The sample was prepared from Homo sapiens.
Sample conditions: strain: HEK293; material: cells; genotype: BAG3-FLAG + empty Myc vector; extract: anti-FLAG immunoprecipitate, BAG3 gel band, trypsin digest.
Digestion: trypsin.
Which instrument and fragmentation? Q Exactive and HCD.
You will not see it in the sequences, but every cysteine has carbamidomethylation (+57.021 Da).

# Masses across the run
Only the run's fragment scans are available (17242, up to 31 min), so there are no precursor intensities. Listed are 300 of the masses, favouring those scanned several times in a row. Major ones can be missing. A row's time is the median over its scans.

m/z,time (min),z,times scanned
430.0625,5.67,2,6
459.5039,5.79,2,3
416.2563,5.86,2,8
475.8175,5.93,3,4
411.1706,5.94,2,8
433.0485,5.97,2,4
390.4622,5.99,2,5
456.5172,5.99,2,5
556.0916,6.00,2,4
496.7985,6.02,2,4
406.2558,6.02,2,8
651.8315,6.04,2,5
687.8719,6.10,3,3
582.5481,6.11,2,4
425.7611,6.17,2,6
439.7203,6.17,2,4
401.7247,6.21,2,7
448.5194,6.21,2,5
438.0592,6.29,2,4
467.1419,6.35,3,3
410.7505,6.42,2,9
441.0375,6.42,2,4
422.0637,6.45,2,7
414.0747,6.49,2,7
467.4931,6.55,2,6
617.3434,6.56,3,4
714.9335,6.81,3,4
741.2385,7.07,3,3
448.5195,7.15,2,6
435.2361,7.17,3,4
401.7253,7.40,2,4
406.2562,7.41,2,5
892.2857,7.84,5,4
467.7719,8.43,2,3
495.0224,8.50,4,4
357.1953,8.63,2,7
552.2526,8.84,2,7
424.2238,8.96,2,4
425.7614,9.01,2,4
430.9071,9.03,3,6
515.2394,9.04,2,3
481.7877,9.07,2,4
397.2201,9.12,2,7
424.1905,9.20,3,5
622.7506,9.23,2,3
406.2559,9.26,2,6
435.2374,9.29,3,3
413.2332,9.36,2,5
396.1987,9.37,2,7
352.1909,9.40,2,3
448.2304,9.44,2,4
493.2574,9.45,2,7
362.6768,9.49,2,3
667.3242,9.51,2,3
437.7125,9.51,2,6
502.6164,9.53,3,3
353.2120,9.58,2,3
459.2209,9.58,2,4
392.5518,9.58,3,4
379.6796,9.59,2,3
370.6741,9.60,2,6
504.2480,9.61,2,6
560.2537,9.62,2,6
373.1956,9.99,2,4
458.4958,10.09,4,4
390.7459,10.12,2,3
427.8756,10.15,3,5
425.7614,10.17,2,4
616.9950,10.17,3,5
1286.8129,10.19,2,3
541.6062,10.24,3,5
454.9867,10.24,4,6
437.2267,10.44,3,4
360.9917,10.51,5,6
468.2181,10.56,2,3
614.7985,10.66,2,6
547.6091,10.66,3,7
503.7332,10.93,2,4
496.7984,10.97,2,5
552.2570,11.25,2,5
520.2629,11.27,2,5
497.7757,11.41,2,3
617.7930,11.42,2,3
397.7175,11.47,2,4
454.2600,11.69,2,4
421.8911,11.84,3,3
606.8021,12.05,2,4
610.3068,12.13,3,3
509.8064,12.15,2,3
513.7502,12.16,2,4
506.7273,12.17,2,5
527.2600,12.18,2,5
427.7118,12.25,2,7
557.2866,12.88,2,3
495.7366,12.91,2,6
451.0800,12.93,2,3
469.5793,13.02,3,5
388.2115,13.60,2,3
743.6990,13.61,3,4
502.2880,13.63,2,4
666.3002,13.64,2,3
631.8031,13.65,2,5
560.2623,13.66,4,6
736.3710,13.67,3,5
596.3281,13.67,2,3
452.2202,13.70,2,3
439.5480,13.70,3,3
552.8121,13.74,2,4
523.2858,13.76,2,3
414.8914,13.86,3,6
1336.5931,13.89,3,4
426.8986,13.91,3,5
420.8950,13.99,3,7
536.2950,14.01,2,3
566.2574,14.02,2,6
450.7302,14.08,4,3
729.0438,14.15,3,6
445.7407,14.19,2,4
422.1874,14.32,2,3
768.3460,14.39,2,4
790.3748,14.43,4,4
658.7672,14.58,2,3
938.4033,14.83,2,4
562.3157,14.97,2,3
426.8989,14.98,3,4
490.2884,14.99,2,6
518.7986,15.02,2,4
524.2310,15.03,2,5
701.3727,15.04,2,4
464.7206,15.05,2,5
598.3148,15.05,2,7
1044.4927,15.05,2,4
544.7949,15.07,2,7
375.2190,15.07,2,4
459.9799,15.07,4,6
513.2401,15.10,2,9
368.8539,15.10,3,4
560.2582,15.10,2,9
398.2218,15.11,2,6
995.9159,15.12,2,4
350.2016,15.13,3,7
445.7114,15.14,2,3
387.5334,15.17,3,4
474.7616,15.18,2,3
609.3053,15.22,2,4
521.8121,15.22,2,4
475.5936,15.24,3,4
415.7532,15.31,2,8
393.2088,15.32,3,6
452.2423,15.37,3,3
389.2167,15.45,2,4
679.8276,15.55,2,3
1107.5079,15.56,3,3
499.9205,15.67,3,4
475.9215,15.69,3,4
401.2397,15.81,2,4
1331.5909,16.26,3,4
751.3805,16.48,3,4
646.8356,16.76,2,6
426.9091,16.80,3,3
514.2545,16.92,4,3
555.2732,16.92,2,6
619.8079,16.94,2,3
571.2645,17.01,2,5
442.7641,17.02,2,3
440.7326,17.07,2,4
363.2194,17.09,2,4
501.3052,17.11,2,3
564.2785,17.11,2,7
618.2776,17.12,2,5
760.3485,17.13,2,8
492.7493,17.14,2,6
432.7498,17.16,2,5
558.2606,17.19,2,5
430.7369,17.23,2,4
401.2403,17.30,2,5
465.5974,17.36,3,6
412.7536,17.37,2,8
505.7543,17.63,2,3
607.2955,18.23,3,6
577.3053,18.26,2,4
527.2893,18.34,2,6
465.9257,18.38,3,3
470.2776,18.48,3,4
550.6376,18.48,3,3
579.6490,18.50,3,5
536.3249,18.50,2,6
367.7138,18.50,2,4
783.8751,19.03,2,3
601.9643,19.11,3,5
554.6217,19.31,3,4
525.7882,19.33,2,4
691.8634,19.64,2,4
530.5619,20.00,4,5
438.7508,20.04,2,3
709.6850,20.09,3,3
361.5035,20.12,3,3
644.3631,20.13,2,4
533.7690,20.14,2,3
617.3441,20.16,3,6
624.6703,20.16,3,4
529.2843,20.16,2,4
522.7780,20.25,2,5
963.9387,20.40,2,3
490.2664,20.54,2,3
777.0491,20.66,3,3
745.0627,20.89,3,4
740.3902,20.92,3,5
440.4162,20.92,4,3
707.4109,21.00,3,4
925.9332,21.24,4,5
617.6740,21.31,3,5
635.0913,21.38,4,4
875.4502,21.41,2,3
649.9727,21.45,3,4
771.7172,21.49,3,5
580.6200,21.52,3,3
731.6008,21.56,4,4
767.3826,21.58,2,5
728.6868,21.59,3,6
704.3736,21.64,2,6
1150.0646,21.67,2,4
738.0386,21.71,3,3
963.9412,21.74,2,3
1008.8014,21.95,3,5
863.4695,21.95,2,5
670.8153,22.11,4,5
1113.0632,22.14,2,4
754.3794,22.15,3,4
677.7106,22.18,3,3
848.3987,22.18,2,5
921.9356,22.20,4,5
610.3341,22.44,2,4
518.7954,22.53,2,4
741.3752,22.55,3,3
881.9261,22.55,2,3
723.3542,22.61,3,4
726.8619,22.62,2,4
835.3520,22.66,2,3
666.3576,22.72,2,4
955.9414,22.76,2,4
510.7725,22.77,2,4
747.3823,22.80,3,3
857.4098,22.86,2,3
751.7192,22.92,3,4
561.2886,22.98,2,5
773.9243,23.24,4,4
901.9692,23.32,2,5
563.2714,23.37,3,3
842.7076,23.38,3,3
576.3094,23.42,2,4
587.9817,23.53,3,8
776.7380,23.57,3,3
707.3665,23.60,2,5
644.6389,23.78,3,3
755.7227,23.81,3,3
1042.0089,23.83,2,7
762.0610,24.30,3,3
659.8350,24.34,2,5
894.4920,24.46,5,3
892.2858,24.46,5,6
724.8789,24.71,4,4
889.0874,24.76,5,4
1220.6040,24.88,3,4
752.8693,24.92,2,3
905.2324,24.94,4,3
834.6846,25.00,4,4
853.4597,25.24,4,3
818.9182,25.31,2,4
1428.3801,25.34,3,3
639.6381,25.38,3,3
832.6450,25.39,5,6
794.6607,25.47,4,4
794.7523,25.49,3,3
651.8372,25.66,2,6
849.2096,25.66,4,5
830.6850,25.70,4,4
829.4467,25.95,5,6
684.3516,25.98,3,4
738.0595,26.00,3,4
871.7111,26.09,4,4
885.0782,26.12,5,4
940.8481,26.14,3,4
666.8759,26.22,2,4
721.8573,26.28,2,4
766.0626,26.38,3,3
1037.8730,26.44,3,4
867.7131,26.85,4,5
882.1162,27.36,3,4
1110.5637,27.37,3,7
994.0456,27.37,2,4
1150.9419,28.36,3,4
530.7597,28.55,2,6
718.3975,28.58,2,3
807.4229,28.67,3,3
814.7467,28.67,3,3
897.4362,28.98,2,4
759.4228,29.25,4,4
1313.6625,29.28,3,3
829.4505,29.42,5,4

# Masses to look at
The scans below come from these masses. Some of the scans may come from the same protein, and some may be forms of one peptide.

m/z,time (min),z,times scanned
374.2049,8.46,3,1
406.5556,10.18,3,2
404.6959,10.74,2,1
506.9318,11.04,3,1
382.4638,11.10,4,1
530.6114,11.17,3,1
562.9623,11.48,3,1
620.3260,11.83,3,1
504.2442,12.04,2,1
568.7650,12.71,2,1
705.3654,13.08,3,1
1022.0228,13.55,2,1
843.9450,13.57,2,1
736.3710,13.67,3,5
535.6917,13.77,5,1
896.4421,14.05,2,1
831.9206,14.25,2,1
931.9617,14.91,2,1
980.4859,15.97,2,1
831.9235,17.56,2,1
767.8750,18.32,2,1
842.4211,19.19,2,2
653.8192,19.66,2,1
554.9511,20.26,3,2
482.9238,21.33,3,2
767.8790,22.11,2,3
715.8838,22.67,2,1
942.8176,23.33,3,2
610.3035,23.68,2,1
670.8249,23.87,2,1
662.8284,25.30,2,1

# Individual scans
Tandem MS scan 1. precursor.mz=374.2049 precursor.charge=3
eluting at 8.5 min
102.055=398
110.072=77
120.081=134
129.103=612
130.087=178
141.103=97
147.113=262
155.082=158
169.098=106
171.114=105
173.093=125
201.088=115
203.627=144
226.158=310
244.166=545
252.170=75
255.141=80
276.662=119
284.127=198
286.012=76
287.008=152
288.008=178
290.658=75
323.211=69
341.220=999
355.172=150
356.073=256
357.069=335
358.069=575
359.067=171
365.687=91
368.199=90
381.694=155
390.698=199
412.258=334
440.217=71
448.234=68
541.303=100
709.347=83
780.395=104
What each peak is: 147.113: y1 +K | 244.166: y2 +P | 341.220: y3 +P | 171.114: y3 2+ | 412.258: y4 +A | 541.303: y5 +E | 448.234: y9 2+ | 226.158: b2 +PK | 323.211: b3 +P | 255.141: b5 2+ +GE | 290.658: b6 2+ +A | 709.347: b7 +E | 780.395: b8 +A | 390.698: b8 2+ | 129.103: y1-H2O | 130.087: y1-NH3 | 381.694: b8-H2O 2+ | 368.199: prec-H2O 3+ | 141.103: int(AP-CO) | 155.082: int(PG) | 169.098: int(AP) | 173.093: int(EA-CO) | 201.088: int(EA) | 284.127: int(PGE) | 102.055: imm. E
Match: PKPGEAEAPPK [almost certain, 99%]
Source protein: BAG family molecular chaperone regulator 3 (BAG3, O95817)

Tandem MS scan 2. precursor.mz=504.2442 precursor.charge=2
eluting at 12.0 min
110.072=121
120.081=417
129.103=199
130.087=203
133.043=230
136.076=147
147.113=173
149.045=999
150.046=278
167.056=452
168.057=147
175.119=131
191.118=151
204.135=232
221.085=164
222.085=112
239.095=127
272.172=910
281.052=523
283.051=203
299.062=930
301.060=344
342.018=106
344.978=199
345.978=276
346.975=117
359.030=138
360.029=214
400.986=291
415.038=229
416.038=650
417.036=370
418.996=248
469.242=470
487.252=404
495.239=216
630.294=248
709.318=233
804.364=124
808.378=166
What each peak is: 147.113: y1 +K | 204.135: y2 +G | 709.318: y6 | 129.103: y1-H2O | 130.087: y1-NH3 | 495.239: prec-H2O 2+ | 120.081: imm. F
Match: QAVDNFEGK [highly likely, 85%]
Source protein: BAG family molecular chaperone regulator 3 (BAG3, O95817)

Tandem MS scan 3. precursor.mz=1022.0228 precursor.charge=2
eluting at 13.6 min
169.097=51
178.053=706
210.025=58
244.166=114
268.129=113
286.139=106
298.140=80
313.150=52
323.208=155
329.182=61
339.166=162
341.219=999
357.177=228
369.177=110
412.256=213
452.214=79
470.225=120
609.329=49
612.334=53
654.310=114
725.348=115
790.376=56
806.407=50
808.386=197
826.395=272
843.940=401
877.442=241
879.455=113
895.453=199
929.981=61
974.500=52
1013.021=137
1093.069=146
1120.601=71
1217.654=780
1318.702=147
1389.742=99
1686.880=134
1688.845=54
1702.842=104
Relative to scan 1, the neutral mass is about 922.44 Da heavier. Shared peaks include scan 1's y2, y3 and y4. Moved by the same mass: scan 1's b8 to 1702.842 (b18 here).
What each peak is: 244.166: y2 +PK | 341.219: y3 +P | 412.256: y4 +A | 612.334: y6 +AE | 895.453: y9 +PGE | 1120.601: y11 +PK | 1217.654: y12 +P | 609.329: y12 2+ | 1318.702: y13 +T | 1389.742: y14 +A | 1686.880: y17 +PAE | 843.940: y17 2+ | 879.455: y18 2+ +A | 929.981: y19 2+ +T | 286.139: b3 +PST | 357.177: b4 +A | 654.310: b7 +PAE | 725.348: b8 +A | 826.395: b9 +T | 1702.842: b18 | 323.208: y3-H2O | 877.442: y9-H2O | 268.129: b3-H2O | 339.166: b4-H2O | 808.386: b9-H2O | 329.182: a4 | 1013.021: prec-H2O 2+ | 169.097: int(AP) | 298.140: int(PAE) | 369.177: int(APAE) | 470.225: int(PAEAT)
Match: PSTAPAEATPPKPGEAEAPPK [almost certain, 99%]
Source protein: BAG family molecular chaperone regulator 3 (BAG3, O95817)

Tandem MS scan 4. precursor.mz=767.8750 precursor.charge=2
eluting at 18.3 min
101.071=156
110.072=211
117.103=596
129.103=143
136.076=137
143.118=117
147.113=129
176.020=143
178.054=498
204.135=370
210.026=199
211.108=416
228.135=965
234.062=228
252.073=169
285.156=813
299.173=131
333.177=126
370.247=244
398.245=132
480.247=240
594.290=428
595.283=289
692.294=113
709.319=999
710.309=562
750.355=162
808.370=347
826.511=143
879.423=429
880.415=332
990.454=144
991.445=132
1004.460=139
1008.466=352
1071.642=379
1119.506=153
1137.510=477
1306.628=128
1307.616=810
Compared with scan 2, the neutral mass is about 527.26 Da heavier. Recurring here: scan 2's y1, y2 and y6.
What each peak is: 147.113: y1 +K | 204.135: y2 +G | 333.177: y3 +E | 480.247: y4 +F | 594.290: y5 +N | 709.319: y6 +D | 879.423: y8 +AV | 1008.466: y9 +Q(+0.98) | 1137.510: y10 +E | 1307.616: y12 +GL | 228.135: b2 +VQ | 285.156: b3 +G | 398.245: b4 +L | 129.103: y1-H2O | 692.294: y6-NH3 | 990.454: y9-H2O | 991.445: y9-NH3 | 1119.506: y10-H2O | 211.108: b2-NH3 | 370.247: a4 | 299.173: int(QGL) | 101.071: imm. Q
Match: VQGLEQ(+0.98)AVDNFEGK [highly likely, 90%]
Source protein: BAG family molecular chaperone regulator 3 (BAG3, O95817)

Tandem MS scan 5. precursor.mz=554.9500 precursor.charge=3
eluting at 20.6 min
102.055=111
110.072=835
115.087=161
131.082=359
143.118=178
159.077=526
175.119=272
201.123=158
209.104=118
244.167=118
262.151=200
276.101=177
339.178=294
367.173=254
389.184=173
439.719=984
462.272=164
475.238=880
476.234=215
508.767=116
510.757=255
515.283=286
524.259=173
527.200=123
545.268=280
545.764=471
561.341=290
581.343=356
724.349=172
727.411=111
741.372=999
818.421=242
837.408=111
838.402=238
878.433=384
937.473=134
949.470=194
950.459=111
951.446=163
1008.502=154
What each peak is: 838.402: y7 | 937.473: y8 +V | 1008.502: y9 +A | 102.055: imm. E
Match: VQGLEQAVDN(+0.98)FEGKK [less likely, 30%]
Source protein: BAG family molecular chaperone regulator 3 (BAG3, O95817), if the peptide is right

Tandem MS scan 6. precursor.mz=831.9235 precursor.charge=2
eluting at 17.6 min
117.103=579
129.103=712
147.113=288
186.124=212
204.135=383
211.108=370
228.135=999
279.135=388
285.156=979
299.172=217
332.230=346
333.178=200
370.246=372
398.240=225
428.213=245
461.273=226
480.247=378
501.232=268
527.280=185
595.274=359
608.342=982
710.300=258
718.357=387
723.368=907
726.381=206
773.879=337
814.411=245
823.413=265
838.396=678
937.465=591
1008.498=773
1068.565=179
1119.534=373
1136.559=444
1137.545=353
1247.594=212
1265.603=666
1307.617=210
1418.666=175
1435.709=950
Against scan 4, this peptide measures about 128.10 Da heavier. The peaks in common include that scan's b2, b3, b4 and y1. Moved by the same mass: that scan's y2 to 332.230 (y3 here), y3 to 461.273 (y4 here), y4 to 608.342 (y5 here), y9 to 1136.559 (y10 here), y10 to 1265.603 (y11 here).
What each peak is: 147.113: y1 +K | 332.230: y3 +GK | 461.273: y4 +E | 608.342: y5 +F | 723.368: y6 +N(+0.98) | 838.396: y7 +D | 937.465: y8 +V | 1008.498: y9 +A | 1136.559: y10 +Q | 1265.603: y11 +E | 1435.709: y13 +GL | 718.357: y13 2+ | 228.135: b2 +VQ | 285.156: b3 +G | 398.240: b4 +L | 527.280: b5 +E | 726.381: b7 +QA | 129.103: y1-H2O | 1119.534: y10-NH3 | 1247.594: y11-H2O | 773.879: y14-NH3 2+ | 211.108: b2-NH3 | 370.246: a4 | 823.413: prec-NH3 2+ | 186.124: int(GK) | 299.172: int(QGL) | 428.213: int(QGLE)
Match: VQGLEQAVDN(+0.98)FEGKK [almost certain, 98%]
Source protein: BAG family molecular chaperone regulator 3 (BAG3, O95817)

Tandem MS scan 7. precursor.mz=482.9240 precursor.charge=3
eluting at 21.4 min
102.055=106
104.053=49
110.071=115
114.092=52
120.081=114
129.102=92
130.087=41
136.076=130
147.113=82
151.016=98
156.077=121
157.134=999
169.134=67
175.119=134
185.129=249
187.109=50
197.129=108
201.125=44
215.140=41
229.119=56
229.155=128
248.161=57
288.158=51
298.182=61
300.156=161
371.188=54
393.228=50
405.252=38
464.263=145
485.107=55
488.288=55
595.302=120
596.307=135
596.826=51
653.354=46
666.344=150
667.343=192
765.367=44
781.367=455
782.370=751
What each peak is: 147.113: y1 +K | 248.161: y2 +T | 653.354: y5 +EYL | 405.252: b3 +KYL | 129.102: y1-H2O | 130.087: y1-NH3 | 765.367: y6-NH3 | 488.288: b4-CH4SO | 102.055: imm. E | 104.053: imm. M | 136.076: imm. Y
Match: KYLM(+15.99)IEEYLTK [highly likely, 90%]
Source protein: BAG family molecular chaperone regulator 3 (BAG3, O95817)

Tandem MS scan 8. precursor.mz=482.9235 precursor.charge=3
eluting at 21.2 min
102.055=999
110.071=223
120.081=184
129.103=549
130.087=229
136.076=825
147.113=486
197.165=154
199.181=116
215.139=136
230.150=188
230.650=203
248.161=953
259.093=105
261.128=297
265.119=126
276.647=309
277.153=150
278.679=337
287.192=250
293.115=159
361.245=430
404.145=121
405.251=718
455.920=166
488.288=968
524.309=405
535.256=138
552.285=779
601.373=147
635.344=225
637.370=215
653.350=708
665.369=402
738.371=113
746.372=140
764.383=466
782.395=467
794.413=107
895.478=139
Same precursor as scan 7 and at about the same time. The peaks in common include scan 7's b3, y1, y2 and y5.
What each peak is: 147.113: y1 +K | 248.161: y2 +T | 361.245: y3 +L | 524.309: y4 +Y | 653.350: y5 +E | 782.395: y6 +E | 895.478: y7 +I | 405.251: b3 +KYL | 552.285: b4 +M(+15.99) | 276.647: b4 2+ | 665.369: b5 +I | 794.413: b6 +E | 129.103: y1-H2O | 130.087: y1-NH3 | 230.150: y2-H2O | 635.344: y5-H2O | 764.383: y6-H2O | 488.288: b4-CH4SO | 535.256: b4-NH3 | 601.373: b5-CH4SO | 215.139: int(LT) | 259.093: int(EE) | 261.128: int(LM(+15.99)) | 265.119: int(EY-CO) | 277.153: int(YL) | 293.115: int(EY) | 102.055: imm. E | 136.076: imm. Y
Match: KYLM(+15.99)IEEYLTK [almost certain, 99%]
Source protein: BAG family molecular chaperone regulator 3 (BAG3, O95817)

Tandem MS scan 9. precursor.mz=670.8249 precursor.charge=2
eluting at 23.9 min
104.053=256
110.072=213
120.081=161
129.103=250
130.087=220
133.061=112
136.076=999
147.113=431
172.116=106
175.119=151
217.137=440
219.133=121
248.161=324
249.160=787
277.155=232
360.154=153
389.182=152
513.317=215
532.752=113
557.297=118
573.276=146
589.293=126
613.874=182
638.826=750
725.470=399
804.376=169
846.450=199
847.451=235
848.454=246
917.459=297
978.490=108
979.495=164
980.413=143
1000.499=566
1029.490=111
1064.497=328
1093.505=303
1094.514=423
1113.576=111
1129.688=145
What each peak is: 147.113: y1 +K | 248.161: y2 +T | 804.376: y6 | 917.459: y7 +I | 1064.497: y8 +M(+15.99) | 532.752: y8 2+ | 589.293: y9 2+ +L | 277.155: b2 +YL | 980.413: b7 | 129.103: y1-H2O | 130.087: y1-NH3 | 1000.499: y8-CH4SO | 1113.576: y9-CH4SO | 557.297: y9-CH4SO 2+ | 1029.490: b8-CH4SO | 249.160: a2 | 638.826: prec-CH4SO 2+ | 104.053: imm. M | 136.076: imm. Y
Match: YLM(+15.99)IEEYLTK, carrying a sodium ion in place of a proton (+21.982 Da) at an undetermined site [highly likely, 90%]
Source protein: BAG family molecular chaperone regulator 3 (BAG3, O95817)

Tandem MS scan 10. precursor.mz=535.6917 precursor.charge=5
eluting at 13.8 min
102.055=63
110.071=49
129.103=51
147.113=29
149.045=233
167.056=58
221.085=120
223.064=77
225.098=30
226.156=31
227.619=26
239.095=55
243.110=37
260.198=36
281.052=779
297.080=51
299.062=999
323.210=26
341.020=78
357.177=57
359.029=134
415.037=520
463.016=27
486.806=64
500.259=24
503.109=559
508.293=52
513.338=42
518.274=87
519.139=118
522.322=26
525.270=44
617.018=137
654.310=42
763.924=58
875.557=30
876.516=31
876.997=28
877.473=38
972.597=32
Relative to scan 3, this peptide measures about 631.39 Da heavier. Shared peaks include that scan's b4 and b7. Moved by the same mass: that scan's y2 to 875.557 (y8 here), y3 to 972.597 (y9 here).
What each peak is: 147.113: y1 +K | 260.198: y2 +L | 513.338: y5 +PGV | 875.557: y8 +PKH | 972.597: y9 +P | 486.806: y9 2+ | 522.322: y10 2+ +A | 763.924: y15 2+ | 617.018: y18 3+ +PPK | 357.177: b4 | 525.270: b6 +PA | 654.310: b7 +E | 129.103: y1-H2O | 102.055: imm. E | 110.071: imm. H
Match: PSTAPAEATPPKPGEAEAPPKHPGVLK [highly likely, 90%]
Source protein: BAG family molecular chaperone regulator 3 (BAG3, O95817)

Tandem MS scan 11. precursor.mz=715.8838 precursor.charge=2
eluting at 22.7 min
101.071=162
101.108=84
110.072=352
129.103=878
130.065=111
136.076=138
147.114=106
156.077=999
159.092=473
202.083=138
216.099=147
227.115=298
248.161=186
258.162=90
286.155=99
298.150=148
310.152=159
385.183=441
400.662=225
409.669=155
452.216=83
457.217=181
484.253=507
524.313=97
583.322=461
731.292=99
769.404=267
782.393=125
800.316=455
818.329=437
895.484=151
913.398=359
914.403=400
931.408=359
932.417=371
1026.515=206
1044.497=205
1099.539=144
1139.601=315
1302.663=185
Compared with scan 8, the neutral mass is about 16.00 Da lighter. Recurring here: that scan's y1, y2, y4, y6 and y7.
What each peak is: 147.114: y1 +K | 248.161: y2 +T | 524.313: y4 +YL | 782.393: y6 +EE | 895.484: y7 +I | 1026.515: y8 +M | 1139.601: y9 +L | 1302.663: y10 +Y | 129.103: y1-H2O | 101.108: a1 | 136.076: imm. Y
Match: KYLMIEEYLTK [highly likely, 90%]
Source protein: BAG family molecular chaperone regulator 3 (BAG3, O95817)

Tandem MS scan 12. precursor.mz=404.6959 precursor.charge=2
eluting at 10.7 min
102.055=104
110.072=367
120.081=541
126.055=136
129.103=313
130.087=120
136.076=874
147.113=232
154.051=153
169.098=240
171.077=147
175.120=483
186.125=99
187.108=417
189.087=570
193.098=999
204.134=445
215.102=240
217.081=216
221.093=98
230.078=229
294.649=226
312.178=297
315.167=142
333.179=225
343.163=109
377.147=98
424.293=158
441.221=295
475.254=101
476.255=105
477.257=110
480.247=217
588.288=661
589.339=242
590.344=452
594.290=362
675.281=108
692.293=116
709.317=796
Compared with scan 2, the neutral mass is about 199.10 Da lighter. Shared peaks include that scan's y1, y2 and y6.
What each peak is: 147.113: y1 +K | 204.134: y2 +G | 333.179: y3 +E | 480.247: y4 +F | 594.290: y5 +N | 709.317: y6 +D | 215.102: b2 +VD | 129.103: y1-H2O | 130.087: y1-NH3 | 186.125: y2-H2O | 315.167: y3-H2O | 692.293: y6-NH3 | 187.108: a2 | 377.147: int(DNF) | 102.055: imm. E | 120.081: imm. F
Match: VDNFEGK [almost certain, 99%]
Source protein: BAG family molecular chaperone regulator 3 (BAG3, O95817)

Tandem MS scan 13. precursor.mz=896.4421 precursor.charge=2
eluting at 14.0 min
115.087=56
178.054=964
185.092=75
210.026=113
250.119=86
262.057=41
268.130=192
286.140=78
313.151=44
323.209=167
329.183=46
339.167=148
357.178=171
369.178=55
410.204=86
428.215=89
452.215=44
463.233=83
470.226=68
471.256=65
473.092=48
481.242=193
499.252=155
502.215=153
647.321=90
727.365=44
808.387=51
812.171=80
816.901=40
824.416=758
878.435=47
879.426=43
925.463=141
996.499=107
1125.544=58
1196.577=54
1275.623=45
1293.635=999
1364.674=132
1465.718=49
What each peak is: 502.215: y5 | 727.365: y7 +PK | 824.416: y8 +P | 925.463: y9 +T | 463.233: y9 2+ | 996.499: y10 +A | 1125.544: y11 +E | 1196.577: y12 +A | 1293.635: y13 +P | 647.321: y13 2+ | 1364.674: y14 +A | 1465.718: y15 +T | 428.215: b5 | 499.252: b6 +A | 1275.623: y13-H2O | 410.204: b5-H2O | 481.242: b6-H2O | 115.087: a2 | 471.256: a6 | 185.092: int(PS) | 268.130: int(PST-H2O) | 286.140: int(PST) | 323.209: int(PPK) | 357.178: int(APST) | 369.178: int(APAE) | 470.226: int(PAEAT)
Match: AAPSTAPAEATPPKPGEAE [almost certain, 99%]
Source protein: BAG family molecular chaperone regulator 3 (BAG3, O95817)

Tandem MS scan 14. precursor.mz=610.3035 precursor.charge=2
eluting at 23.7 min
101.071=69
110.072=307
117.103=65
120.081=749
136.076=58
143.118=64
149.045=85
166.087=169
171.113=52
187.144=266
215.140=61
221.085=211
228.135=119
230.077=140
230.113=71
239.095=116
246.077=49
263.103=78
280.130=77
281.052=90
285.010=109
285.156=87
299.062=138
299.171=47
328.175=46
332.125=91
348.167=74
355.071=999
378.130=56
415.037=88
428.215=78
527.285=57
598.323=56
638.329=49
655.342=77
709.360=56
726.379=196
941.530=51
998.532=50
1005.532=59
Compared with scan 6, the neutral mass is about 443.24 Da lighter. Shared peaks include that scan's b2, b3, b5 and b7. Shifted by that mass: that scan's y6 to 280.130 (y2 here).
What each peak is: 166.087: y1 +F | 280.130: y2 +N | 228.135: b2 +VQ | 285.156: b3 +G | 527.285: b5 +LE | 655.342: b6 +Q | 726.379: b7 +A | 263.103: y2-NH3 | 378.130: y3-NH3 | 299.171: int(QGL) | 428.215: int(QGLE) | 101.071: imm. Q | 120.081: imm. F
Match: VQGLEQAVDNF [almost certain, 99%]
Source protein: BAG family molecular chaperone regulator 3 (BAG3, O95817)

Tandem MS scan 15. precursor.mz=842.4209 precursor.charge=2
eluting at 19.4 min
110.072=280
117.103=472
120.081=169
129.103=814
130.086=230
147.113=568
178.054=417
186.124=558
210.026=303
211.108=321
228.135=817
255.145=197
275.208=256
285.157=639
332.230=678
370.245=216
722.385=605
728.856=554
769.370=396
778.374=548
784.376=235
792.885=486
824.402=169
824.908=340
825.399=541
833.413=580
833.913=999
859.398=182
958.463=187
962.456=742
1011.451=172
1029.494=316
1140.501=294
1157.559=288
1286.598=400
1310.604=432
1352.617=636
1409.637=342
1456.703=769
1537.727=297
Against scan 6, the neutral mass is about 20.99 Da heavier. Shared peaks include that scan's b2, b3, y1 and y3. Moved by the same mass: scan 6's y7 to 859.398, y8 to 958.463, y9 to 1029.494, y10 to 1157.559, y11 to 1286.598.
What each peak is: 147.113: y1 +K | 275.208: y2 +K | 332.230: y3 +G | 722.385: y6 +NFE | 859.398: y7 +D(+21.98) | 958.463: y8 +V | 1029.494: y9 +A | 1157.559: y10 +Q | 1286.598: y11 +E | 1456.703: y13 +GL | 728.856: y13 2+ | 792.885: y14 2+ +Q | 228.135: b2 +VQ | 285.157: b3 +G | 962.456: b9 | 1352.617: b12 +NFE | 1409.637: b13 +G | 1537.727: b14 +K | 769.370: b14 2+ | 129.103: y1-H2O | 130.086: y1-NH3 | 784.376: y14-NH3 2+ | 211.108: b2-NH3 | 833.413: prec-H2O 2+ | 833.913: prec-NH3 2+ | 186.124: int(GK) | 120.081: imm. F
Match: VQGLEQAVDNFEGKK with a sodium ion in place of a proton (+21.982 Da) (unlocalised) [highly likely, 90%]
Source protein: BAG family molecular chaperone regulator 3 (BAG3, O95817)

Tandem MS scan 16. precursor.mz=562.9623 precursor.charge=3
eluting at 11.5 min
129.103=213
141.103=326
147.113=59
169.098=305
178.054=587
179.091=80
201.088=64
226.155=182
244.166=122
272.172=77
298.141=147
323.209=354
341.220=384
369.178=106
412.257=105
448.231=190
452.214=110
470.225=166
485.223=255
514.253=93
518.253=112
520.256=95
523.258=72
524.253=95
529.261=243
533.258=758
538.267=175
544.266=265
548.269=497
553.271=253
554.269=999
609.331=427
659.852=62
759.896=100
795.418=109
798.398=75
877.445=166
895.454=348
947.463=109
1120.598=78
Compared with scan 3, the neutral mass is about 356.17 Da lighter. Shared peaks include that scan's y2, y3, y4, y9, y11 and y12 2+. Shifted by that mass: that scan's b7 to 298.141 (b3 here), b8 to 369.178 (b4 here), b9 to 470.225 (b5 here).
What each peak is: 147.113: y1 +K | 244.166: y2 +P | 341.220: y3 +P | 412.257: y4 +A | 798.398: y8 | 895.454: y9 +P | 448.231: y9 2+ | 1120.598: y11 +PK | 609.331: y12 2+ +P | 659.852: y13 2+ +T | 759.896: y15 2+ +EA | 795.418: y16 2+ +A | 169.098: b2 +PA | 298.141: b3 +E | 369.178: b4 +A | 470.225: b5 +T | 129.103: y1-H2O | 226.155: y2-H2O | 323.209: y3-H2O | 877.445: y9-H2O | 452.214: b5-H2O | 141.103: a2 | 201.088: int(AE)
Match: PAEATPPKPGEAEAPPK [almost certain, 99%]
Source protein: BAG family molecular chaperone regulator 3 (BAG3, O95817)

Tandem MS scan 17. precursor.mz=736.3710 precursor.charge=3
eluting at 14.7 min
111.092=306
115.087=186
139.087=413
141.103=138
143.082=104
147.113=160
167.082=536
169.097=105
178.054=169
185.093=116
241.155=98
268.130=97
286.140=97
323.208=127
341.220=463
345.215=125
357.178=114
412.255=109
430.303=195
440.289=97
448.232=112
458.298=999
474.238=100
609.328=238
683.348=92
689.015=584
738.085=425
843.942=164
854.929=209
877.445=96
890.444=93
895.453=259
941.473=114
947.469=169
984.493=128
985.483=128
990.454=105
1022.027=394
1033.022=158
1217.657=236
What each peak is: 147.113: y1 +K | 341.220: y3 +PP | 412.255: y4 +A | 895.453: y9 | 448.232: y9 2+ | 1217.657: y12 +PPK | 609.328: y12 2+ | 854.929: y17 2+ | 890.444: y18 2+ +A | 984.493: y20 2+ +ST | 1033.022: y21 2+ +P | 689.015: y21 3+ | 143.082: b2 +AA | 990.454: b11 | 323.208: y3-H2O | 877.445: y9-H2O | 115.087: a2 | 268.130: int(PST-H2O) | 286.140: int(PST) | 357.178: int(APST)
Match: AAPSTAPAEATPPKPGEAEAPPK + a sodium ion in place of a proton (+21.982 Da) (site open) [about even, 40%]
Source protein: BAG family molecular chaperone regulator 3 (BAG3, O95817), if the peptide is right

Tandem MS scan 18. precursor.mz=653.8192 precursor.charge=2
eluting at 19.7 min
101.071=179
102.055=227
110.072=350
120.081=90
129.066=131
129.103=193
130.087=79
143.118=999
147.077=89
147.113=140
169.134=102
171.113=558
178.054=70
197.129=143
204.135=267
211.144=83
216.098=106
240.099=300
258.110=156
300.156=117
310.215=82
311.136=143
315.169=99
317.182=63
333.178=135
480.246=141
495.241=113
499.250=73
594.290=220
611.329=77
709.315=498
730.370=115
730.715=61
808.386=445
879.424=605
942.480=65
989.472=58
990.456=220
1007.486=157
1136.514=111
Relative to scan 2, this peptide measures about 299.15 Da heavier. Recurring here: scan 2's y1, y2 and y6.
What each peak is: 147.113: y1 +K | 204.135: y2 +G | 333.178: y3 +E | 480.246: y4 +F | 594.290: y5 +N | 709.315: y6 +D | 808.386: y7 +V | 879.424: y8 +A | 1007.486: y9 +Q | 171.113: b2 +GL | 300.156: b3 +E | 499.250: b5 +QA | 129.103: y1-H2O | 130.087: y1-NH3 | 315.169: y3-H2O | 989.472: y9-H2O | 990.456: y9-NH3 | 495.241: y9-H2O 2+ | 143.118: a2 | 240.099: int(EQ-H2O) | 258.110: int(EQ) | 101.071: imm. Q | 102.055: imm. E | 120.081: imm. F
Match: GLEQAVDNFEGK [almost certain, 99%]
Source protein: BAG family molecular chaperone regulator 3 (BAG3, O95817)

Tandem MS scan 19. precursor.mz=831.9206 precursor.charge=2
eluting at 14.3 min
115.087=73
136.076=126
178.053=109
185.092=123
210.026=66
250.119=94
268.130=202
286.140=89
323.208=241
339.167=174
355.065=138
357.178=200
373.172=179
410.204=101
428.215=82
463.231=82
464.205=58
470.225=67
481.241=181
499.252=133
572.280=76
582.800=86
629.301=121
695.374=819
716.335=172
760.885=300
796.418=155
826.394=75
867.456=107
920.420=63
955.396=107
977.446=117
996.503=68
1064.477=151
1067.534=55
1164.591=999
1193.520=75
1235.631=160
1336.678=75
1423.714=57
Compared with scan 13, this peptide measures about 129.04 Da lighter. Recurring here: that scan's b5 and b6. Shifted by that mass: scan 13's y5 to 373.172 (y4 here), y8 to 695.374 (y7 here), y9 to 796.418 (y8 here), y10 to 867.456 (y9 here), y11 to 996.503 (y10 here).
What each peak is: 373.172: y4 | 695.374: y7 +PPK | 796.418: y8 +T | 867.456: y9 +A | 996.503: y10 +E | 1067.534: y11 +A | 1164.591: y12 +P | 582.800: y12 2+ | 1235.631: y13 +A | 1336.678: y14 +T | 1423.714: y15 +S | 760.885: y16 2+ +P | 428.215: b5 | 499.252: b6 +A | 410.204: b5-H2O | 481.241: b6-H2O | 115.087: a2 | 185.092: int(PS) | 268.130: int(PST-H2O) | 286.140: int(PST) | 323.208: int(PPK) | 357.178: int(APST) | 470.225: int(PAEAT)
Match: AAPSTAPAEATPPKPGEA [almost certain, 99%]
Source protein: BAG family molecular chaperone regulator 3 (BAG3, O95817)

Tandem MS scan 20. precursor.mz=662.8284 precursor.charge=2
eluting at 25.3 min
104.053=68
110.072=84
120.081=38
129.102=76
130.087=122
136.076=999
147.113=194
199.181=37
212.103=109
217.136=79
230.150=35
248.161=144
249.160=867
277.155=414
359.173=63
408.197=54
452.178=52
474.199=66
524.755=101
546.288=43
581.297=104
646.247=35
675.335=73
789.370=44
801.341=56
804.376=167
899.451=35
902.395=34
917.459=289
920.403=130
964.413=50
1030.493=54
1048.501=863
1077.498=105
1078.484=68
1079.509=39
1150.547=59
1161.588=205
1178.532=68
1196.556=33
Relative to scan 9, the neutral mass is about 15.99 Da lighter. The peaks in common include that scan's b2, y1, y2, y6 and y7. Shifted by that mass, divided by the ion's charge: that scan's b7 to 964.413, y8 to 1048.501, y8 2+ to 524.755, y9 2+ to 581.297.
What each peak is: 147.113: y1 +K | 248.161: y2 +T | 675.335: y5 +E(+21.98)YL | 804.376: y6 +E | 917.459: y7 +I | 1048.501: y8 +M | 524.755: y8 2+ | 1161.588: y9 +L | 581.297: y9 2+ | 277.155: b2 +YL | 408.197: b3 +M | 801.341: b6 +IEE(+21.98) | 964.413: b7 +Y | 1077.498: b8 +L | 129.102: y1-H2O | 130.087: y1-NH3 | 230.150: y2-H2O | 899.451: y7-H2O | 1030.493: y8-H2O | 249.160: a2 | 104.053: imm. M | 136.076: imm. Y
Match: YLMIEEYLTK and a sodium ion in place of a proton (+21.982 Da), position not fixed by the fragments [highly likely, 90%]
Source protein: BAG family molecular chaperone regulator 3 (BAG3, O95817)

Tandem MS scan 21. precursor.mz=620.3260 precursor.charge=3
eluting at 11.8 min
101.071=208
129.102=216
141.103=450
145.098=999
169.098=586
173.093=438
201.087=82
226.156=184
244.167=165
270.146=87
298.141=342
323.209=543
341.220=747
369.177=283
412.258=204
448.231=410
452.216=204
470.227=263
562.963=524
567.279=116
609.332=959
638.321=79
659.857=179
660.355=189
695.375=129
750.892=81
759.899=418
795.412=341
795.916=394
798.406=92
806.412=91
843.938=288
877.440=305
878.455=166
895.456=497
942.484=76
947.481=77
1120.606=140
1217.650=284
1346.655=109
Relative to scan 16, the neutral mass is about 172.09 Da heavier. The peaks in common include scan 16's y8, y9, y9 2+, y11, y12 2+, y13 2+, y15 2+ and y16 2+. Shifted by that mass: that scan's b3 to 470.227 (b5 here).
What each peak is: 244.167: y2 +PK | 341.220: y3 +P | 412.258: y4 +A | 798.406: y8 | 895.456: y9 +P | 448.231: y9 2+ | 1120.606: y11 +PK | 1217.650: y12 +P | 609.332: y12 2+ | 659.857: y13 2+ +T | 695.375: y14 2+ +A | 759.899: y15 2+ +E | 795.412: y16 2+ +A | 843.938: y17 2+ +P | 562.963: y17 3+ | 173.093: b2 +TA | 270.146: b3 +P | 470.227: b5 +AE | 129.102: y1-H2O | 226.156: y2-H2O | 323.209: y3-H2O | 877.440: y9-H2O | 750.892: y15-H2O 2+ | 452.216: b5-H2O | 947.481: b10-NH3 | 145.098: a2 | 141.103: int(AP-CO) | 169.098: int(AP) | 201.087: int(AE) | 298.141: int(PAE) | 369.177: int(APAE) | 567.279: int(PAEATP) | 660.355: y13 2+ isotope | 795.916: y16 2+ isotope
Match: TAPAEATPPKPGEAEAPPK [almost certain, 99%]
Source protein: BAG family molecular chaperone regulator 3 (BAG3, O95817)

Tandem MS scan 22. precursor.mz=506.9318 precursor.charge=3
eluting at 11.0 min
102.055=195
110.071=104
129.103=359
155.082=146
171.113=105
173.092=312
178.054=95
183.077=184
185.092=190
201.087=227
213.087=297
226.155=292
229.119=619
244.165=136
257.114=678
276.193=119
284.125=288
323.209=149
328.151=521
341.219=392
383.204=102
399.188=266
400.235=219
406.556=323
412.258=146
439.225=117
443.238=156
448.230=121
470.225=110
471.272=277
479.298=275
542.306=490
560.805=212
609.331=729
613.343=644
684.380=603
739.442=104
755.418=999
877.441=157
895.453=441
Relative to scan 16, this peptide measures about 168.09 Da lighter. Recurring here: scan 16's y2, y3, y4, y9, y9 2+ and y12 2+. Shifted by that mass: that scan's b4 to 201.087 (b2 here).
What each peak is: 244.165: y2 +PK | 341.219: y3 +P | 171.113: y3 2+ | 412.258: y4 +A | 895.453: y9 | 448.230: y9 2+ | 560.805: y11 2+ +PK | 609.331: y12 2+ +P | 406.556: y12 3+ | 201.087: b2 +EA | 399.188: b4 +TP | 129.103: y1-H2O | 226.155: y2-H2O | 323.209: y3-H2O | 877.441: y9-H2O | 439.225: y9-H2O 2+ | 183.077: b2-H2O | 284.125: b3-H2O | 102.055: a1 | 173.092: a2
Match: EATPPKPGEAEAPPK [almost certain, 99%]
Source protein: BAG family molecular chaperone regulator 3 (BAG3, O95817)

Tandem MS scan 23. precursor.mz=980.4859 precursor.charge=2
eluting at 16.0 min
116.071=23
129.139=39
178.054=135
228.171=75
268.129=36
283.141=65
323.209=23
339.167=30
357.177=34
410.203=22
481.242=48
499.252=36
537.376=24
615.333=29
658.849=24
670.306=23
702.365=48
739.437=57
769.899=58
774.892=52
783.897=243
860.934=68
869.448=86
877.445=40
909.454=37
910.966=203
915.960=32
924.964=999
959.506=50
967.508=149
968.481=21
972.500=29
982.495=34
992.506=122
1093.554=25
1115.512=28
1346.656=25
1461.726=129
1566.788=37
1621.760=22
Relative to scan 13, this peptide measures about 168.09 Da heavier. The peaks in common include that scan's b6. Moved by the same mass: that scan's y5 to 670.306 (y7 here), y8 to 992.506 (y10 here), y9 to 1093.554 (y11 here), y13 to 1461.726 (y15 here).
What each peak is: 116.071: y1 +P | 670.306: y7 | 992.506: y10 +PPK | 1093.554: y11 +T | 1461.726: y15 | 909.454: y19 2+ | 499.252: b6 | 877.445: y9-H2O | 1346.656: y14-H2O | 410.203: b5-H2O | 481.242: b6-H2O
Match: AAPSTAPAEATPPKPGEAEAP [highly likely, 90%]
Source protein: BAG family molecular chaperone regulator 3 (BAG3, O95817)

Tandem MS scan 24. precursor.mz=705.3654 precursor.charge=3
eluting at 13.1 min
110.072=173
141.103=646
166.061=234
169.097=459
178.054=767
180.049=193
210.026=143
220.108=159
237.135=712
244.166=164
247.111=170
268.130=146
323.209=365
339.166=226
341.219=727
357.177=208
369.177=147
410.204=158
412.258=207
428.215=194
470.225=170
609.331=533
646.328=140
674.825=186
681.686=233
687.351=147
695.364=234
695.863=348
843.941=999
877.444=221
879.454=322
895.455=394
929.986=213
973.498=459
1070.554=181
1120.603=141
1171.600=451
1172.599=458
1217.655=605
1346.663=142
Compared with scan 3, the neutral mass is about 71.04 Da heavier. The peaks in common include scan 3's y4, y9, y11, y12, y12 2+, y17 2+, y18 2+ and y19 2+. Shifted by that mass: scan 3's b3 to 357.177 (b4 here), b4 to 428.215 (b5 here).
What each peak is: 244.166: y2 +PK | 341.219: y3 +P | 412.258: y4 +A | 895.455: y9 | 1120.603: y11 +PK | 1217.655: y12 +P | 609.331: y12 2+ | 843.941: y17 2+ | 879.454: y18 2+ +A | 929.986: y19 2+ +T | 973.498: y20 2+ +S | 681.686: y21 3+ +P | 169.097: b2 +AP | 357.177: b4 +ST | 428.215: b5 +A | 687.351: b15 2+ | 323.209: y3-H2O | 877.444: y9-H2O | 339.166: b4-H2O | 410.204: b5-H2O | 141.103: a2 | 369.177: int(APAE) | 470.225: int(PAEAT)
Match: APSTAPAEATPPKPGEAEAPPK [almost certain, 99%]
Source protein: BAG family molecular chaperone regulator 3 (BAG3, O95817)

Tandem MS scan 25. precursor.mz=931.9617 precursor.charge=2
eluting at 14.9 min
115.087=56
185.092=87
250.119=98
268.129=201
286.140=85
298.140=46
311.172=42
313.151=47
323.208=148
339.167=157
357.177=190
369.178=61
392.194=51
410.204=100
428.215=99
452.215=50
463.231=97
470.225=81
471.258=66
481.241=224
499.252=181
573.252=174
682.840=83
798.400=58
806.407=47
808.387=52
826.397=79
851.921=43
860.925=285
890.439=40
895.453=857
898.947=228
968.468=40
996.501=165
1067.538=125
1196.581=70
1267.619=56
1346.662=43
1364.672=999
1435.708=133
Relative to scan 13, the neutral mass is about 71.04 Da heavier. Recurring here: scan 13's b5 and b6. Shifted by that mass: scan 13's y5 to 573.252 (y6 here), y7 to 798.400 (y8 here), y8 to 895.453 (y9 here), y9 to 996.501 (y10 here), y10 to 1067.538 (y11 here).
What each peak is: 573.252: y6 | 798.400: y8 +PK | 895.453: y9 +P | 996.501: y10 +T | 1067.538: y11 +A | 1196.581: y12 +E | 1267.619: y13 +A | 1364.672: y14 +P | 682.840: y14 2+ | 1435.708: y15 +A | 860.925: y18 2+ +PST | 428.215: b5 | 499.252: b6 +A | 968.468: b11 | 1346.662: y14-H2O | 851.921: y18-H2O 2+ | 410.204: b5-H2O | 481.241: b6-H2O | 115.087: a2 | 471.258: a6 | 185.092: int(PS) | 268.129: int(PST-H2O) | 286.140: int(PST) | 298.140: int(PAE) | 323.208: int(PPK) | 357.177: int(APST) | 369.178: int(APAE) | 470.225: int(PAEAT)
Match: AAPSTAPAEATPPKPGEAEA [almost certain, 99%]
Source protein: BAG family molecular chaperone regulator 3 (BAG3, O95817)

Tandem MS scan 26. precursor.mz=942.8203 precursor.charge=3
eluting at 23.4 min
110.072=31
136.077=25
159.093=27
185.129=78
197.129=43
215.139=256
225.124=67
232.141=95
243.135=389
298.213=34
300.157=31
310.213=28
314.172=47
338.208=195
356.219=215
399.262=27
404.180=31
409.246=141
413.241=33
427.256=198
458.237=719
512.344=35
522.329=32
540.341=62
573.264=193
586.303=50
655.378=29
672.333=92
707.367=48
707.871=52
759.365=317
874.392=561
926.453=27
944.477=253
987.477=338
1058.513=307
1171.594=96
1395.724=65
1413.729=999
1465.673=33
What each peak is: 232.141: y2 +GR | 458.237: y4 +PE | 573.264: y5 +D | 672.333: y6 +V | 759.365: y7 +S | 874.392: y8 +D | 987.477: y9 +L | 1058.513: y10 +A | 1171.594: y11 +L | 586.303: y11 2+ | 1413.729: y13 +EL | 707.367: y13 2+ | 1395.724: b11-NH3 | 185.129: int(LA) | 197.129: int(LT-H2O) | 215.139: int(LT) | 225.124: int(IE-H2O) | 243.135: int(IE) | 298.213: int(LLA) | 300.157: int(ALD) | 338.208: int(ELL-H2O) | 356.219: int(ELL) | 413.241: int(LALD) | 427.256: int(ELLA) | 136.077: imm. Y | 707.871: y13 2+ isotope
Match: KYLMIEEYLTKELLALDSVDPEGR via the M+1 peak [highly likely, 90%]
Source protein: BAG family molecular chaperone regulator 3 (BAG3, O95817)

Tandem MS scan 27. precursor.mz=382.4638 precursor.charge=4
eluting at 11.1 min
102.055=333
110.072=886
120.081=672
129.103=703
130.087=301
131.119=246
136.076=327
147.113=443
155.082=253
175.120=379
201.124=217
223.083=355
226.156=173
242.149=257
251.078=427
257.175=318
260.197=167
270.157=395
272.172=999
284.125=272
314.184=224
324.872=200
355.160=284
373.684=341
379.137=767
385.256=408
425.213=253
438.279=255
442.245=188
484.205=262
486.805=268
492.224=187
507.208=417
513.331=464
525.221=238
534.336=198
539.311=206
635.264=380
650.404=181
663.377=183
Against scan 10, the neutral mass is about 1147.60 Da lighter. The peaks in common include scan 10's y1, y2 and y9 2+.
What each peak is: 147.113: y1 +K | 260.197: y2 +L | 257.175: y5 2+ +PGV | 650.404: y6 +H | 438.279: y8 2+ +PK | 486.805: y9 2+ +P | 324.872: y9 3+ | 155.082: b2 +PG | 284.125: b3 +E | 355.160: b4 +A | 484.205: b5 +E | 129.103: y1-H2O | 130.087: y1-NH3 | 102.055: imm. E | 110.072: imm. H
Match: PGEAEAPPKHPGVLK [almost certain, 99%]
Source protein: BAG family molecular chaperone regulator 3 (BAG3, O95817)

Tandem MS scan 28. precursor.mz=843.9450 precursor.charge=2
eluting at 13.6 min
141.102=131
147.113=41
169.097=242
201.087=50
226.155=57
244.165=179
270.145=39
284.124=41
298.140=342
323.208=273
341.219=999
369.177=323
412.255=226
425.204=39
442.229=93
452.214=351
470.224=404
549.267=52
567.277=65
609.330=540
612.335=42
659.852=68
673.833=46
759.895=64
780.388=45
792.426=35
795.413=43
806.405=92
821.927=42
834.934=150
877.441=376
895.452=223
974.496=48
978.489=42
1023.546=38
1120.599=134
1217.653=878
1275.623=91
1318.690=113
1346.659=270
The same neutral mass as scan 16, in a different charge state, but 2 min later. Recurring here: scan 16's y3, y4, y9, y11, y12 2+, y13 2+, y15 2+ and y16 2+.
What each peak is: 147.113: y1 +K | 244.165: y2 +P | 341.219: y3 +P | 412.255: y4 +A | 612.335: y6 +AE | 895.452: y9 +PGE | 1023.546: y10 +K | 1120.599: y11 +P | 1217.653: y12 +P | 609.330: y12 2+ | 1318.690: y13 +T | 659.852: y13 2+ | 759.895: y15 2+ +EA | 795.413: y16 2+ +A | 169.097: b2 +PA | 298.140: b3 +E | 369.177: b4 +A | 470.224: b5 +T | 567.277: b6 +P | 792.426: b8 +PK | 1275.623: b13 | 1346.659: b14 +A | 673.833: b14 2+ | 226.155: y2-H2O | 323.208: y3-H2O | 780.388: y8-H2O | 877.441: y9-H2O | 452.214: b5-H2O | 549.267: b6-H2O | 141.102: a2 | 270.145: a3 | 442.229: a5 | 834.934: prec-H2O 2+ | 201.087: int(AE) | 284.124: int(PGE)
Match: PAEATPPKPGEAEAPPK [highly likely, 90%]
Source protein: BAG family molecular chaperone regulator 3 (BAG3, O95817)

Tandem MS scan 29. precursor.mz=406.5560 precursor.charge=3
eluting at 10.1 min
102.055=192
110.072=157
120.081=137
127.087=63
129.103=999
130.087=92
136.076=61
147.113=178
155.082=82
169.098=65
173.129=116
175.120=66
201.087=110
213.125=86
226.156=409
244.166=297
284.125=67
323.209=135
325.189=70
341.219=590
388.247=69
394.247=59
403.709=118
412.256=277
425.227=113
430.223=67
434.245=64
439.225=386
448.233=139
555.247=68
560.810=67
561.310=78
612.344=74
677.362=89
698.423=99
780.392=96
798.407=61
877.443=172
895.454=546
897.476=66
Against scan 1, the neutral mass is about 97.05 Da heavier. Recurring here: scan 1's y1, y2, y3, y4 and y9 2+. Moved by the same mass, divided by the ion's charge: scan 1's b2 to 323.209 (b3 here), b8 to 877.443 (b9 here), b8 2+ to 439.225 (b9 2+ here).
What each peak is: 147.113: y1 +K | 244.166: y2 +P | 341.219: y3 +P | 412.256: y4 +A | 798.407: y8 | 895.454: y9 +P | 448.233: y9 2+ | 560.810: y11 2+ +PK | 323.209: b3 +PPK | 677.362: b7 | 403.709: b8 2+ +E | 877.443: b9 +A | 439.225: b9 2+ | 129.103: y1-H2O | 130.087: y1-NH3 | 226.156: y2-H2O | 394.247: y4-H2O | 780.392: y8-H2O | 430.223: b9-H2O 2+ | 127.087: int(PG-CO) | 155.082: int(PG) | 169.098: int(AP) | 201.087: int(EA) | 284.125: int(PGE) | 102.055: imm. E | 561.310: y11 2+ isotope
Match: PPKPGEAEAPPK [almost certain, 99%]
Source protein: BAG family molecular chaperone regulator 3 (BAG3, O95817)

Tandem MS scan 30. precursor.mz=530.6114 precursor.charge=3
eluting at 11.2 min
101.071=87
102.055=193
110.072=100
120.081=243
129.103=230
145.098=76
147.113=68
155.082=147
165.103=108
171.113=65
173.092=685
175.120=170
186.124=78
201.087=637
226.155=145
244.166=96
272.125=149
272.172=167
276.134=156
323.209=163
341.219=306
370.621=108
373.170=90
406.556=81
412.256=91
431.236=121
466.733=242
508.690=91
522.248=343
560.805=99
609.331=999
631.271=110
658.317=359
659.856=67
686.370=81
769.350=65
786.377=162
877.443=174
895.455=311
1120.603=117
Compared with scan 22, this peptide measures about 71.04 Da heavier. Recurring here: scan 22's y2, y3, y3 2+, y4, y9, y11 2+ and y12 2+. Moved by the same mass: that scan's b2 to 272.125 (b3 here).
What each peak is: 147.113: y1 +K | 244.166: y2 +P | 341.219: y3 +P | 171.113: y3 2+ | 412.256: y4 +A | 895.455: y9 | 1120.603: y11 +PK | 560.805: y11 2+ | 609.331: y12 2+ +P | 659.856: y13 2+ +T | 201.087: b2 +AE | 272.125: b3 +A | 373.170: b4 +T | 129.103: y1-H2O | 226.155: y2-H2O | 323.209: y3-H2O | 877.443: y9-H2O | 686.370: y14-H2O 2+ | 173.092: a2 | 155.082: int(PG) | 102.055: imm. E
Match: AEATPPKPGEAEAPPK [almost certain, 99%]
Source protein: BAG family molecular chaperone regulator 3 (BAG3, O95817)

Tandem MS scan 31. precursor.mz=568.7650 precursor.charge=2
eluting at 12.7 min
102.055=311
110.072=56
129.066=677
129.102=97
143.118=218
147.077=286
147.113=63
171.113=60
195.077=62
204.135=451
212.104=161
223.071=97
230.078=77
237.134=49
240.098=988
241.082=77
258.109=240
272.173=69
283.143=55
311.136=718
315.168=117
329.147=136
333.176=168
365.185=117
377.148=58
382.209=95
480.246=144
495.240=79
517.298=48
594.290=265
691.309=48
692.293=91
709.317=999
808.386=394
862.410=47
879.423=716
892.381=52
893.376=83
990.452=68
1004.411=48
Against scan 2, the neutral mass is about 129.04 Da heavier. Shared peaks include scan 2's y1, y2 and y6.
What each peak is: 147.113: y1 +K | 204.135: y2 +G | 333.176: y3 +E | 480.246: y4 +F | 594.290: y5 +N | 709.317: y6 +D | 808.386: y7 +V | 879.423: y8 +A | 258.109: b2 +EQ | 329.147: b3 +A | 129.102: y1-H2O | 315.168: y3-H2O | 691.309: y6-H2O | 692.293: y6-NH3 | 990.452: y9-NH3 | 495.240: y9-H2O 2+ | 240.098: b2-H2O | 241.082: b2-NH3 | 311.136: b3-H2O | 102.055: a1 | 143.118: int(AV-CO) | 171.113: int(AV) | 230.078: int(DN) | 377.148: int(DNF)
Match: EQAVDNFEGK [almost certain, 99%]
Source protein: BAG family molecular chaperone regulator 3 (BAG3, O95817)

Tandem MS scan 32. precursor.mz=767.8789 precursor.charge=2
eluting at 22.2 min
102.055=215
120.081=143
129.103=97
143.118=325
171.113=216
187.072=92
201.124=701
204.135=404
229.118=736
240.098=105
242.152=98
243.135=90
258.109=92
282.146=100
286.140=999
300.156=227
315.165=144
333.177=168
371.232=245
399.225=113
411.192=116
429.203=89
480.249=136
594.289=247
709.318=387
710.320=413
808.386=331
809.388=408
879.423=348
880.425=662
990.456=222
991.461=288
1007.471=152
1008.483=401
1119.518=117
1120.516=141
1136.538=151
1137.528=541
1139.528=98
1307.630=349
Same precursor as scan 4, but 4 min later. A modification may sit on another residue here, which would move the fragments between the two sites. The peaks in common include scan 4's y2, y3, y4, y5, y6 and y8.
What each peak is: 204.135: y2 +GK | 333.177: y3 +E | 480.249: y4 +F | 594.289: y5 +N | 709.318: y6 +D | 808.386: y7 +V | 879.423: y8 +A | 229.118: b2 +VQ(+0.98) | 286.140: b3 +G | 399.225: b4 +L | 129.103: y1-H2O | 315.165: y3-H2O | 990.456: y9-NH3 | 201.124: a2 | 371.232: a4 | 143.118: int(GL-CO) | 171.113: int(GL) | 187.072: int(Q(+0.98)G) | 240.098: int(EQ-H2O) | 243.135: int(LE) | 258.109: int(EQ) | 300.156: int(Q(+0.98)GL) | 102.055: imm. E | 120.081: imm. F
Match: VQ(+0.98)GLEQAVDNFEGK [highly likely, 90%]
Source protein: BAG family molecular chaperone regulator 3 (BAG3, O95817)

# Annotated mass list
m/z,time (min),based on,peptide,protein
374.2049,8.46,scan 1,PKPGEAEAPPK,BAG3
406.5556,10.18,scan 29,PPKPGEAEAPPK,BAG3
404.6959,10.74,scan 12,VDNFEGK,BAG3
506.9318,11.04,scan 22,EATPPKPGEAEAPPK,BAG3
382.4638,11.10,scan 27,PGEAEAPPKHPGVLK,BAG3
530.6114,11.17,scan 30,AEATPPKPGEAEAPPK,BAG3
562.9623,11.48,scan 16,PAEATPPKPGEAEAPPK,BAG3
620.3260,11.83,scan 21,TAPAEATPPKPGEAEAPPK,BAG3
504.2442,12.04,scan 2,QAVDNFEGK,BAG3
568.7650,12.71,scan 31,EQAVDNFEGK,BAG3
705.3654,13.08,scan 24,APSTAPAEATPPKPGEAEAPPK,BAG3
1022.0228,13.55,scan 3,PSTAPAEATPPKPGEAEAPPK,BAG3
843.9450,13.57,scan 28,PAEATPPKPGEAEAPPK,BAG3
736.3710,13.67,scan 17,"AAPSTAPAEATPPKPGEAEAPPK, carrying a sodium ion in place of a proton (+21.982 Da) at an undetermined site (only a guess)","BAG3, if the peptide is right"
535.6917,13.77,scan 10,PSTAPAEATPPKPGEAEAPPKHPGVLK,BAG3
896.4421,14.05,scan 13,AAPSTAPAEATPPKPGEAE,BAG3
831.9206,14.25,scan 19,AAPSTAPAEATPPKPGEA,BAG3
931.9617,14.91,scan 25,AAPSTAPAEATPPKPGEAEA,BAG3
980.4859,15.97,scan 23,AAPSTAPAEATPPKPGEAEAP,BAG3
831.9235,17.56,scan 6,VQGLEQAVDN(+0.98)FEGKK,BAG3
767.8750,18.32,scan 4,VQGLEQ(+0.98)AVDNFEGK,BAG3
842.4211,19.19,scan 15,VQGLEQAVDNFEGKK with a sodium ion in place of a proton (+21.982 Da) (unlocalised),BAG3
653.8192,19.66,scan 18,GLEQAVDNFEGK,BAG3
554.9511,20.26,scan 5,VQGLEQAVDN(+0.98)FEGKK (only a guess),"BAG3, if the peptide is right"
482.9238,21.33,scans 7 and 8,KYLM(+15.99)IEEYLTK,BAG3
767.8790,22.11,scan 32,VQ(+0.98)GLEQAVDNFEGK,BAG3
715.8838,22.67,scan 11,KYLMIEEYLTK,BAG3
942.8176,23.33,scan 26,KYLMIEEYLTKELLALDSVDPEGR via the M+1 peak,BAG3
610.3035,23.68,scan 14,VQGLEQAVDNF,BAG3
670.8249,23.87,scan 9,"YLM(+15.99)IEEYLTK, carrying a sodium ion in place of a proton (+21.982 Da) at an undetermined site",BAG3
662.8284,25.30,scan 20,YLMIEEYLTK + a sodium ion in place of a proton (+21.982 Da) (site open),BAG3

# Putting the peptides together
- Scans 1, 2, 3, 4, 6, 7, 8, 9, 10, 11, 12, 13, 14, 15, 16, 18, 19, 20, 21, 22, 23, 24, 25, 26, 27, 28, 29, 30, 31 and 32: 24 peptides of BAG family molecular chaperone regulator 3 (BAG3, O95817). These scans cover residues 396-424, 432-446 and 450-473 of its 575 residues. Scans 5 and 17 may belong here too.